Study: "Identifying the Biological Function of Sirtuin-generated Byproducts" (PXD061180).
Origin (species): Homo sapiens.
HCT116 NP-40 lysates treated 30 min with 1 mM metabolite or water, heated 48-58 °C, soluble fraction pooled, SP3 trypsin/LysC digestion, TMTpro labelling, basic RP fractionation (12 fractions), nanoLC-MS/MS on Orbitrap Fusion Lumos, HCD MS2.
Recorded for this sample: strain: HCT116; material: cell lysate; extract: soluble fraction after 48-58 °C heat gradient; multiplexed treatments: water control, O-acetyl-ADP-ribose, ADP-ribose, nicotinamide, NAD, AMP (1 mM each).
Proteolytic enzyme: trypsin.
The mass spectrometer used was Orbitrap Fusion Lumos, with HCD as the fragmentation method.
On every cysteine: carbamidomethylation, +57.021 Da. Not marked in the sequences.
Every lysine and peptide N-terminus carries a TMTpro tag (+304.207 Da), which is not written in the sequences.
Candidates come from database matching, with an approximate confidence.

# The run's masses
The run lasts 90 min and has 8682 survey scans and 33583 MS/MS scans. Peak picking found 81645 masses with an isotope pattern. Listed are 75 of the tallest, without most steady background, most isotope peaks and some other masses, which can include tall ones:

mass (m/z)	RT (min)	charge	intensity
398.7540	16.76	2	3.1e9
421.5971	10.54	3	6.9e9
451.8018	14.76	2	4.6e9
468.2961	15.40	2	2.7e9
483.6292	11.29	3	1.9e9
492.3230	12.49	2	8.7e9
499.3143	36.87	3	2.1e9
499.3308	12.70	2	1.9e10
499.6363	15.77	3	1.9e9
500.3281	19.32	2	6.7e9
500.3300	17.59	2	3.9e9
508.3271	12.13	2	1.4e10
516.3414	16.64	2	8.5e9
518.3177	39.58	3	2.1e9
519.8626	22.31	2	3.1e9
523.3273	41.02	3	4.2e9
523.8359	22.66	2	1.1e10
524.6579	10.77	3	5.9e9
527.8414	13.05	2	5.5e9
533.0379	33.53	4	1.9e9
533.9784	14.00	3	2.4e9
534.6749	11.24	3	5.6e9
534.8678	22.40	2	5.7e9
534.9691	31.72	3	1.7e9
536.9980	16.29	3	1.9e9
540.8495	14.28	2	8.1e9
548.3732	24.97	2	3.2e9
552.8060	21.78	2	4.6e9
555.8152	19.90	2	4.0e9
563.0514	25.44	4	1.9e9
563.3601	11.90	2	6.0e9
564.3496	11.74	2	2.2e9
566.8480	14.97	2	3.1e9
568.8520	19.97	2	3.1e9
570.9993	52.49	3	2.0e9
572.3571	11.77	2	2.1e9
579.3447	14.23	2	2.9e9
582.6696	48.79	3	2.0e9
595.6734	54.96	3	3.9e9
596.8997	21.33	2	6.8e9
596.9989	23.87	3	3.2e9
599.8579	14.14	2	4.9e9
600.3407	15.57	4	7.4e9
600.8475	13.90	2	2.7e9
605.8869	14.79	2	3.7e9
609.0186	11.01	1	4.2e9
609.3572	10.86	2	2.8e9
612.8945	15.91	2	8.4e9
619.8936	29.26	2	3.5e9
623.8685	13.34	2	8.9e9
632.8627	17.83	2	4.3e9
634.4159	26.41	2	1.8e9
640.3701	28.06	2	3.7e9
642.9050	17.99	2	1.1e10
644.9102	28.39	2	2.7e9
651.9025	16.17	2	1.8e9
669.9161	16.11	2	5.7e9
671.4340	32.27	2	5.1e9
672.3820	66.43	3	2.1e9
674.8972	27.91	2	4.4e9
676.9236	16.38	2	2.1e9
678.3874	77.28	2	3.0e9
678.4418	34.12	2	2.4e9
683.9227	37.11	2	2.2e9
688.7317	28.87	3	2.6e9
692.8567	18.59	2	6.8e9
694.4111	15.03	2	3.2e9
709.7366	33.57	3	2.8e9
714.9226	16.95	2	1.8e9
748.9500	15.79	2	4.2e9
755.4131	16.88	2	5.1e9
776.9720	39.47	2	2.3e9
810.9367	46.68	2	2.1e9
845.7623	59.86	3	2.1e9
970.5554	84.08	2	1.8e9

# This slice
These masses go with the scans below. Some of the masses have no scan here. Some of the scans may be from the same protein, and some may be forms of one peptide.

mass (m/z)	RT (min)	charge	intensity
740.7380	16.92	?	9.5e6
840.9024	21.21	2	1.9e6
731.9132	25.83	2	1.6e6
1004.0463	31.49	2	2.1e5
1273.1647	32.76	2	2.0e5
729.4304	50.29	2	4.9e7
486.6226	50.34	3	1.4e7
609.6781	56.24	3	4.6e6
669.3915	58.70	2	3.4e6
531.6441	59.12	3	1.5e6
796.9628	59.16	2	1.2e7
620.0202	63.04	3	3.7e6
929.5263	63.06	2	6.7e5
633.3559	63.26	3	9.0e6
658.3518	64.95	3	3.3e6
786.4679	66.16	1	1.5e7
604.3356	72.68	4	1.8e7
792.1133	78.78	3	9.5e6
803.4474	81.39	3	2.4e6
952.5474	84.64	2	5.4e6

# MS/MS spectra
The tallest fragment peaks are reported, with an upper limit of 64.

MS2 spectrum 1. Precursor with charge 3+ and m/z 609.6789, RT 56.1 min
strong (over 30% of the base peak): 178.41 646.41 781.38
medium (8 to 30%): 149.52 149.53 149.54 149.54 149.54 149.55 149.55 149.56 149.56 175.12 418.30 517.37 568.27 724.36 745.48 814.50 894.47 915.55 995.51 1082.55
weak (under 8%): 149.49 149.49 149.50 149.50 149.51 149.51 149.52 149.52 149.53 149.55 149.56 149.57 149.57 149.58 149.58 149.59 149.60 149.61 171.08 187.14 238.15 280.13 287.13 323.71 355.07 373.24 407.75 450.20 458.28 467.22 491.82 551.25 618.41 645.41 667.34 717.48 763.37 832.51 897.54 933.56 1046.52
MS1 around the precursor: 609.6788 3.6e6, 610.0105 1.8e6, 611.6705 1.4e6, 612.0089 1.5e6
Likeliest peptide: LVEVSTIGGVTYER
Estimated probability: 99%
Annotated peaks: 175.12 y1, 287.13 y2-NH3, 418.30 b1, 450.20 y3-NH3, 467.22 y3, 517.37 b2, 551.25 y4-NH3, 568.27 y4, 618.41 a3, 646.41 b3, 667.34 y5, 717.48 a4, 724.36 y6, 745.48 b4, 763.37 y7-H2O, 781.38 y7, 814.50 b5-H2O, 832.51 b5, 894.47 y8, 915.55 b6-H2O, 933.56 b6, 995.51 y9, 1082.55 y10

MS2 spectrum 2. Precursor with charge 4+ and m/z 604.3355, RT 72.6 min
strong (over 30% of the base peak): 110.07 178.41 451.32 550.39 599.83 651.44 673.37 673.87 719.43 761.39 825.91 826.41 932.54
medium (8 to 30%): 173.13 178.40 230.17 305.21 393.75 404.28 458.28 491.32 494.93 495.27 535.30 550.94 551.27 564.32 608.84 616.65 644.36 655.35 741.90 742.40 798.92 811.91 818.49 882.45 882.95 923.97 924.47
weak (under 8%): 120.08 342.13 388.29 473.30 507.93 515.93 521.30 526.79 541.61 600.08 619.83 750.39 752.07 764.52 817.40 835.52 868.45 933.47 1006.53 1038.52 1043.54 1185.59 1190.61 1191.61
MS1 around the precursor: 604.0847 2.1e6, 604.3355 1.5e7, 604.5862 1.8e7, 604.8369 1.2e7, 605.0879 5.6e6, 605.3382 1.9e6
Likeliest peptide: VSLDVNHFAPDELTVK with a sodium ion in place of a proton (+21.982 Da) (unlocalised)
Estimated probability: 90%
Annotated peaks: 110.07 H immonium, 120.08 F immonium, 305.21 intact tag, 404.28 b1, 451.32 y1, 473.30 b2-H2O, 491.32 b2, 494.93 y10+++, 495.27 y10+++ isotope, 526.79 b7-NH3++, 535.30 b7++, 550.39 y2, 564.32 y7++, 599.83 y8++, 600.08 p-NH3++++, 608.84 b8++, 644.36 b9++, 651.44 y3, 673.37 y9++, 673.87 y9++ isotope, 719.43 b4, 741.90 y10++, 742.40 y10++ isotope, 761.39 b11++, 764.52 y4, 798.92 y11++, 817.40 b12-NH3++, 818.49 b5, 825.91 b12++, 826.41 b12++ isotope, 882.45 b13++, 882.95 b13++ isotope, 923.97 b14-H2O++, 924.47 b14-H2O++ isotope, 932.54 b6

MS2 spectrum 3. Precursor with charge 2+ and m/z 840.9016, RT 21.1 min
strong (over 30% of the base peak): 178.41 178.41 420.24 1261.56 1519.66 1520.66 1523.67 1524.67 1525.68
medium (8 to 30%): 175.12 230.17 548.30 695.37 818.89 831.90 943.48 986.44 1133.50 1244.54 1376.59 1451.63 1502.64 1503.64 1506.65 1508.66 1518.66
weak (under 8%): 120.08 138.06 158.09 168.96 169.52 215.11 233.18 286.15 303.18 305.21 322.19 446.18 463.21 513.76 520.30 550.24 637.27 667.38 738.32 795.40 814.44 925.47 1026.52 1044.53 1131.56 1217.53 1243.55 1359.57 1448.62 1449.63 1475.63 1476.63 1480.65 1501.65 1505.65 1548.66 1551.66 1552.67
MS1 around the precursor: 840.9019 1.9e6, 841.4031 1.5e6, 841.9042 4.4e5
Likeliest peptide: DQFFTTSSCAGR
Estimated probability: 99%
Annotated peaks: 120.08 F immonium, 158.09 y1-NH3, 175.12 y1, 215.11 y2-NH3, 286.15 y3-NH3, 303.18 y3, 305.21 intact tag, 420.24 b1, 446.18 y4-NH3, 463.21 y4, 520.30 a2, 548.30 b2, 550.24 y5, 637.27 y6, 667.38 a3, 695.37 b3, 738.32 y7, 831.90 p-H2O++, 925.47 b5-H2O, 943.48 b5, 986.44 y9, 1026.52 b6-H2O, 1044.53 b6, 1131.56 b7, 1133.50 y10, 1243.55 y11-H2O, 1244.54 y11-NH3, 1261.56 y11

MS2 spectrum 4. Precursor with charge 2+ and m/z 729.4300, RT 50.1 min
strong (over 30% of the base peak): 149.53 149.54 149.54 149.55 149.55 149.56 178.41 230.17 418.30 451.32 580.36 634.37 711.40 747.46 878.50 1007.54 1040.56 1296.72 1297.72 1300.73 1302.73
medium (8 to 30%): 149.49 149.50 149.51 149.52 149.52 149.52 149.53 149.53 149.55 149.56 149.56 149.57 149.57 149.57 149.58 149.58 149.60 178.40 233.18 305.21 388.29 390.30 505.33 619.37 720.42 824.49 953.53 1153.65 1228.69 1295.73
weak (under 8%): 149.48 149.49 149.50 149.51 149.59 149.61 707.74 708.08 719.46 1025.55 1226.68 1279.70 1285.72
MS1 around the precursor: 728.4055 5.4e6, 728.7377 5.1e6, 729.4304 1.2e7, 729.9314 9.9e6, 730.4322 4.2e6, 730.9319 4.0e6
Likeliest peptide: LSEIMEK
Estimated probability: 98%
Annotated peaks: 305.21 intact tag, 390.30 a1, 418.30 b1, 451.32 y1, 505.33 b2, 580.36 y2, 634.37 b3, 711.40 y3, 719.46 a4, 720.42 p-H2O++, 747.46 b4, 824.49 y4, 878.50 b5, 953.53 y5, 1007.54 b6, 1040.56 y6

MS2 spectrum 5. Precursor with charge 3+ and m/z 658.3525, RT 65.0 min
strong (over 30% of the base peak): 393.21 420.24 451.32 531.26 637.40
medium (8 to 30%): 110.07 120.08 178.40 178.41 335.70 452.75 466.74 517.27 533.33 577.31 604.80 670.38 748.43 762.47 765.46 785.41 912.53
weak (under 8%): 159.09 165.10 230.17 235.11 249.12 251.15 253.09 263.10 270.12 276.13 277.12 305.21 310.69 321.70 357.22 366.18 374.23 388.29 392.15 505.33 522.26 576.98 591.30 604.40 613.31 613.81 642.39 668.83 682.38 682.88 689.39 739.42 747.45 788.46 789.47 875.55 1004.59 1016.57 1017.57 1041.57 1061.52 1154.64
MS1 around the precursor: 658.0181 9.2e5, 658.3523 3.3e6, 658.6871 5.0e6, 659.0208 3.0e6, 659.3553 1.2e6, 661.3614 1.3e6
Likeliest peptide: DIHDFEFQWK
Estimated probability: 99%
Annotated peaks: 110.07 H immonium, 120.08 F immonium, 159.09 W immonium, 235.11 internal DF-CO, 249.12 internal FE-CO, 251.15 internal IH, 253.09 internal HD, 263.10 internal DF, 276.13 internal FQ, 277.12 internal FE, 305.21 intact tag, 310.69 y2-NH3++, 335.70 b3++, 366.18 internal IHD, 392.15 internal DFE, 393.21 b4++, 420.24 b1, 451.32 y1, 466.74 b5++, 505.33 a2, 522.26 b6-H2O++, 531.26 b6++, 533.33 b2, 604.80 b7++, 637.40 y2, 642.39 a3, 668.83 b8++, 670.38 b3, 747.45 y3-H2O, 748.43 y3-NH3, 765.46 y3, 785.41 b4, 912.53 y4, 1041.57 y5, 1061.52 b6

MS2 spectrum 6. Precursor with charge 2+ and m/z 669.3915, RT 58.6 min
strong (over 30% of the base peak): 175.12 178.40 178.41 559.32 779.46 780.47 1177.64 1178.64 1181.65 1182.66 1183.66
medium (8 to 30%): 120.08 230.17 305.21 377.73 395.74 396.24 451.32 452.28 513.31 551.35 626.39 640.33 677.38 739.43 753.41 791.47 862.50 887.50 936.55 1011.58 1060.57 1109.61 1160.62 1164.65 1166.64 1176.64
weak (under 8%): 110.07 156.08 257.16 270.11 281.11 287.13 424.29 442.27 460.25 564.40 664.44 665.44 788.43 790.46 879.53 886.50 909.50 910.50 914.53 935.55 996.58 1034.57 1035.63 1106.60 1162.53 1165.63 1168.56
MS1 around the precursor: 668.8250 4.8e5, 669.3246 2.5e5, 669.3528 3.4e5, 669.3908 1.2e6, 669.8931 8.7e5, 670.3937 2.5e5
Likeliest peptide: FVIDVGVER
Estimated probability: 99%
Annotated peaks: 120.08 F immonium, 175.12 y1, 287.13 y2-NH3, 305.21 intact tag, 424.29 a1, 452.28 b1, 460.25 y4, 551.35 b2, 559.32 y5, 664.44 b3, 779.46 b4, 886.50 y8, 935.55 b6

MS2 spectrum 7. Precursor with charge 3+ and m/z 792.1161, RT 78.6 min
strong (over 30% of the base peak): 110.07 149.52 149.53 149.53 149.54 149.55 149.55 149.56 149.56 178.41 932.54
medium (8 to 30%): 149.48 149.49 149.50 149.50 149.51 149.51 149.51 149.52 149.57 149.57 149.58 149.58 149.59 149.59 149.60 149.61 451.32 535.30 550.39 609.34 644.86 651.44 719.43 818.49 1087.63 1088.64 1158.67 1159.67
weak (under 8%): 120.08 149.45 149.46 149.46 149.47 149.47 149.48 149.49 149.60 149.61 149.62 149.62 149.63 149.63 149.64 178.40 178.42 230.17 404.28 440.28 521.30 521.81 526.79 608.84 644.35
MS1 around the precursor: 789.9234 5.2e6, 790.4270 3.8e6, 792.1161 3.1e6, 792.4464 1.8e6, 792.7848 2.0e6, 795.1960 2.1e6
Relative to scan 2, the neutral mass is about 39.99 Da lighter. The peaks in common include scan 2's b5, b6, b7++, b8++, b9++, y1, y2 and y3.
Likeliest peptide: VSLDVNHFAPD[Dehydrated]ELTVK
Estimated probability: 55%
Other candidates: VSLDVNHFAPDE[Dehydrated]LTVK (prob. 30%)
The peaks do not settle the modification site.
Annotated peaks (best match): 110.07 H immonium, 120.08 F immonium, 404.28 b1, 451.32 y1, 526.79 b7-NH3++, 535.30 b7++, 550.39 y2, 608.84 b8++, 644.35 b9++, 644.86 y9-NH3++, 651.44 y3, 719.43 b4, 818.49 b5, 932.54 b6, 1087.63 y7, 1088.64 y7 isotope, 1158.67 y8, 1159.67 y8 isotope

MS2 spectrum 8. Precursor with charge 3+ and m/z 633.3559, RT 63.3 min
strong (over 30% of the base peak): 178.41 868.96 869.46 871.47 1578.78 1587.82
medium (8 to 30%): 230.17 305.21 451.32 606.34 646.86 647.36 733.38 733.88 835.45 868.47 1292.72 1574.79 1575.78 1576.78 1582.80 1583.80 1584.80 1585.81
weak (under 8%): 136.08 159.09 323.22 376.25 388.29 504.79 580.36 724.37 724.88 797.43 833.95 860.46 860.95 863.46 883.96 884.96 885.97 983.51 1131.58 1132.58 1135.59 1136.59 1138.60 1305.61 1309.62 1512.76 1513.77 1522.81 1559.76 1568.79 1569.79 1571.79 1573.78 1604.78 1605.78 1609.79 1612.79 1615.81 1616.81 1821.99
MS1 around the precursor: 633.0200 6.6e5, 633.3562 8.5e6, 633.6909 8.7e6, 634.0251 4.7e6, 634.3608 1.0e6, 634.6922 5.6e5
Likeliest peptide: no peptide assigned

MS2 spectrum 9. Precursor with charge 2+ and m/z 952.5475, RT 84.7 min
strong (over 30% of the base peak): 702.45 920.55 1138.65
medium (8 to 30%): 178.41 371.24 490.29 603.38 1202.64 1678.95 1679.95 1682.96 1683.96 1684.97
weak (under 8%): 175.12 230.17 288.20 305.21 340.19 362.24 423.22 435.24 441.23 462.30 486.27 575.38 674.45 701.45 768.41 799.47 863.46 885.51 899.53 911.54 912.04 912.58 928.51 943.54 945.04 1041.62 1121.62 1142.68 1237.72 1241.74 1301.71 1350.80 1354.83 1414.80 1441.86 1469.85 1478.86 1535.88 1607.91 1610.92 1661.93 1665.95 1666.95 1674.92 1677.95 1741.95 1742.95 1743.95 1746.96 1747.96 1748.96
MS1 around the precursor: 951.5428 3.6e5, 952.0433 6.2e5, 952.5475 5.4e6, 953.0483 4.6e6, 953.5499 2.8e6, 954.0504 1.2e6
Likeliest peptide: GQLVPLETVLDM[Oxidation]LR
Estimated probability: 99%
Annotated peaks: 175.12 y1, 288.20 y2, 305.21 intact tag, 340.19 internal PLE, 362.24 b1, 371.24 y3-CH4SO, 435.24 y3, 441.23 internal PLET, 462.30 a2, 486.27 y4-CH4SO, 490.29 b2, 575.38 a3, 603.38 b3, 674.45 a4, 702.45 b4, 799.47 y7-CH4SO, 863.46 y7, 912.58 b6, 920.55 p-CH4SO++, 928.51 y8-CH4SO, 943.54 p-H2O++, 1041.62 b7, 1138.65 y10-CH4SO, 1142.68 b8, 1202.64 y10, 1237.72 y11-CH4SO, 1241.74 b9, 1301.71 y11, 1350.80 y12-CH4SO, 1354.83 b10, 1414.80 y12, 1441.86 a11, 1469.85 b11, 1478.86 y13-CH4SO

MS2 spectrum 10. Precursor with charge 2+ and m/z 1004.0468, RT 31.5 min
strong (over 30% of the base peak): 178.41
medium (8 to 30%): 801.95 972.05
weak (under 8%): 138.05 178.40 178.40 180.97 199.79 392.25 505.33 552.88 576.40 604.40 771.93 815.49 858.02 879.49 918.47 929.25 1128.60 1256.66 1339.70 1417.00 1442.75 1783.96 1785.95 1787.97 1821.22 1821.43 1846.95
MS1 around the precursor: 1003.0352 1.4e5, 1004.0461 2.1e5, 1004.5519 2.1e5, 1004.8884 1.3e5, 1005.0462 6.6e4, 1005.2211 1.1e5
Likeliest peptide: SLVM[Oxidation]QPISQSQAEIR
Estimated probability: 90%
Annotated peaks: 392.25 b1, 505.33 b2, 576.40 a3, 604.40 b3, 815.49 b5-CH4SO, 879.49 b5, 918.47 y8, 972.05 p-CH4SO++, 1128.60 y10, 1256.66 y11, 1339.70 y12-CH4SO

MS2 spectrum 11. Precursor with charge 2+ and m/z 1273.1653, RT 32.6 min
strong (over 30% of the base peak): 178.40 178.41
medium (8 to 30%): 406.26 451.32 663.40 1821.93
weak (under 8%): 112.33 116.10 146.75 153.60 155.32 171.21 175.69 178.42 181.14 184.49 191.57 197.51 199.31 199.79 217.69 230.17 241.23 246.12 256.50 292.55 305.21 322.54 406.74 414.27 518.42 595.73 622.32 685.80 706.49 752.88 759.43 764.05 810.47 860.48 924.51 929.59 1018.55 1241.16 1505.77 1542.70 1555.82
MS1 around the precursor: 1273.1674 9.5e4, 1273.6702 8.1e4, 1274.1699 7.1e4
Likeliest peptide: TPQQTSASQQM[Oxidation]LNFPDK
Estimated probability: 99%
Annotated peaks: 305.21 intact tag, 406.26 b1, 451.32 y1, 663.40 y3, 759.43 b4, 810.47 y4, 860.48 b5, 924.51 y5, 1018.55 b7, 1241.16 p-CH4SO++

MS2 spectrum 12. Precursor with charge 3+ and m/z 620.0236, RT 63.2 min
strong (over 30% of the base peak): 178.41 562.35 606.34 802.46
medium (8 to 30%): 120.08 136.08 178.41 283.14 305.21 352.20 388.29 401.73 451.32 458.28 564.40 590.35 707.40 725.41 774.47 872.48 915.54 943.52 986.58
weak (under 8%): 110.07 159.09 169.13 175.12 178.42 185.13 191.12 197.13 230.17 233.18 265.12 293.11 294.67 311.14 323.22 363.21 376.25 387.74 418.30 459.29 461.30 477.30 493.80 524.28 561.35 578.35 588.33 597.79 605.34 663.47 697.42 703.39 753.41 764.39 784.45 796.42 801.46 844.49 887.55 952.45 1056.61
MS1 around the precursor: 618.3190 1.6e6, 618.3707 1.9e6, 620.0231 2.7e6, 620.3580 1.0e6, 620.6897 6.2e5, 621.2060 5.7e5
Likeliest peptide: ATEPVIAFYE[Dehydrated]K
Estimated probability: 90%
Annotated peaks: 120.08 F immonium, 136.08 Y immonium, 169.13 internal PV-CO, 185.13 internal IA, 197.13 internal PV, 283.14 internal FY-CO, 305.21 intact tag, 311.14 internal FY, 363.21 y3++, 376.25 b1, 451.32 y1, 459.29 b2-H2O, 477.30 b2, 562.35 y2, 588.33 b3-H2O, 606.34 b3, 703.39 b4, 707.40 y3-H2O, 725.41 y3, 774.47 a5, 784.45 b5-H2O, 802.46 b5, 872.48 y4, 887.55 a6, 915.54 b6, 943.52 y5, 986.58 b7, 1056.61 y6

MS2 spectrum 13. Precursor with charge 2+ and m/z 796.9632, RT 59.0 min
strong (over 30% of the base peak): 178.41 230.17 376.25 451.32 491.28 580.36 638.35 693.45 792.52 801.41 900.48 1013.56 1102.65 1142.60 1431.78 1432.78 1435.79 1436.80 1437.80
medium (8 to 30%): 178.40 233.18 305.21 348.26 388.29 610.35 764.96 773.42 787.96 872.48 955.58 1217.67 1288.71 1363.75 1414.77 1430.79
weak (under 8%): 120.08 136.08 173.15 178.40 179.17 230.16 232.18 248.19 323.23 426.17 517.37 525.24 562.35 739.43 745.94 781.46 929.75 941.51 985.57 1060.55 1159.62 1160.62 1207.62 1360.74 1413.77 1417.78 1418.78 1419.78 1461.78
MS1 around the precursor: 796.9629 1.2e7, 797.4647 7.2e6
Likeliest peptide: ADFYVLEK
Estimated probability: 99%
Annotated peaks: 120.08 F immonium, 136.08 Y immonium, 305.21 intact tag, 348.26 a1, 376.25 b1, 426.17 internal DFY, 451.32 y1, 491.28 b2, 525.24 internal DFYV, 562.35 y2-H2O, 580.36 y2, 610.35 a3, 638.35 b3, 693.45 y3, 773.42 a4, 787.96 p-H2O++, 792.52 y4, 801.41 b4, 872.48 a5, 900.48 b5, 955.58 y5, 985.57 a6, 1013.56 b6, 1102.65 y6, 1142.60 b7, 1217.67 y7

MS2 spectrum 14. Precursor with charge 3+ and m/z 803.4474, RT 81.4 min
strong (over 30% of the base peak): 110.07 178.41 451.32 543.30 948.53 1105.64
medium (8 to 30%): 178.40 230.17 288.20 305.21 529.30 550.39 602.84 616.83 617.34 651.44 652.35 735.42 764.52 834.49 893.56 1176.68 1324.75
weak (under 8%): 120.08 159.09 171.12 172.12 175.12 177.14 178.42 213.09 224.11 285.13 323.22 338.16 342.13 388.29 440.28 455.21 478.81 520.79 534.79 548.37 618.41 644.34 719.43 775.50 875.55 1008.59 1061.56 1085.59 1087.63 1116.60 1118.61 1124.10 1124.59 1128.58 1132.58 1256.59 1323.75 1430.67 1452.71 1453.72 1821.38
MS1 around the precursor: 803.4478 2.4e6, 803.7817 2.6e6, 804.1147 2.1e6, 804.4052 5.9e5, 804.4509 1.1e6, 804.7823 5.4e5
Likeliest peptide: unknown

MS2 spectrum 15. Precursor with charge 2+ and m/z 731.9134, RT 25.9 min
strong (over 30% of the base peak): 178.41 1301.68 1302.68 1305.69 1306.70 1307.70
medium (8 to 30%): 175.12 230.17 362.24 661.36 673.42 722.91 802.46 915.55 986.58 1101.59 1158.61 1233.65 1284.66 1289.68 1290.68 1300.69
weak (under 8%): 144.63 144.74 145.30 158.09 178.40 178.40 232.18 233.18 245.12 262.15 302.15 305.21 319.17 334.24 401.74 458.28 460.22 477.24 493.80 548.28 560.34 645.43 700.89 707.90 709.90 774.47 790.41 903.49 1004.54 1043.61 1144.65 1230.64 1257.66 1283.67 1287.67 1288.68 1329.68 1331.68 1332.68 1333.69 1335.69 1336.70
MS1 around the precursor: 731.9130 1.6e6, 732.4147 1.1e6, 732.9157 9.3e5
Likeliest peptide: GPTLELAGTGSR
Estimated probability: 99%
Annotated peaks: 158.09 y1-NH3, 175.12 y1, 245.12 y2-NH3, 262.15 y2, 302.15 y3-NH3, 305.21 intact tag, 319.17 y3, 334.24 a1, 362.24 b1, 460.22 y5-NH3, 477.24 y5, 548.28 y6, 560.34 b3, 645.43 a4, 661.36 y7, 673.42 b4, 722.91 p-H2O++, 774.47 a5, 790.41 y8, 802.46 b5, 903.49 y9, 915.55 b6, 986.58 b7, 1004.54 y10, 1043.61 b8, 1101.59 y11, 1144.65 b9

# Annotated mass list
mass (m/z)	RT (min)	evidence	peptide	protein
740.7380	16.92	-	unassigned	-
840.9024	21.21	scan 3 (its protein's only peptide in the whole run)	DQFFTTSSCAGR	TYW3 (rests on one peptide)
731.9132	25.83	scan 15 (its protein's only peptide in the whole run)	GPTLELAGTGSR	ASXL2 (rests on one peptide)
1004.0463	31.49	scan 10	SLVM[Oxidation]QPISQSQAEIR	DHX32
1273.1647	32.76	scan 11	TPQQTSASQQM[Oxidation]LNFPDK	SMARCC2
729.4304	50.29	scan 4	LSEIMEK	AK1
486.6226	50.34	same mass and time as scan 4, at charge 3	LSEIMEK	AK1
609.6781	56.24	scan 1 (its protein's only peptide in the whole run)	LVEVSTIGGVTYER	FABP6 (rests on one peptide)
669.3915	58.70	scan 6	FVIDVGVER	DHX32
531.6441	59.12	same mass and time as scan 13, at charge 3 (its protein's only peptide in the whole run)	ADFYVLEK	TEFM (rests on one peptide)
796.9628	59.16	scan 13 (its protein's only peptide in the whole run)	ADFYVLEK	TEFM (rests on one peptide)
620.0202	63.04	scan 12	ATEPVIAFYE[Dehydrated]K	AK1
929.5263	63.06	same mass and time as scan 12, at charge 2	ATEPVIAFYE[Dehydrated]K	AK1
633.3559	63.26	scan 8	unassigned	-
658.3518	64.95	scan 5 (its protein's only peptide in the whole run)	DIHDFEFQWK	ZNF845 (rests on one peptide)
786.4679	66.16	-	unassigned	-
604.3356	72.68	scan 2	VSLDVNHFAPDELTVK plus a sodium ion in place of a proton (+21.982 Da), site not determined	HSPB1
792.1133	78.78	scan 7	VSLDVNHFAPD[Dehydrated]ELTVK (site uncertain)	HSPB1
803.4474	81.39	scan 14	unassigned	-
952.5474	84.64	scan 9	GQLVPLETVLDM[Oxidation]LR	AK1

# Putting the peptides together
- Scans 4, 9 and 12: 3 peptides of Adenylate kinase isoenzyme 1 (AK1, P00568). These scans cover residues 57-77 and 156-166 of its 194 residues.
- Scans 6 and 10: 2 peptides of Putative pre-mRNA-splicing factor ATP-dependent RNA helicase DHX32 (DHX32, Q7L7V1). These scans cover residues 354-362 and 374-388 of its 743 residues.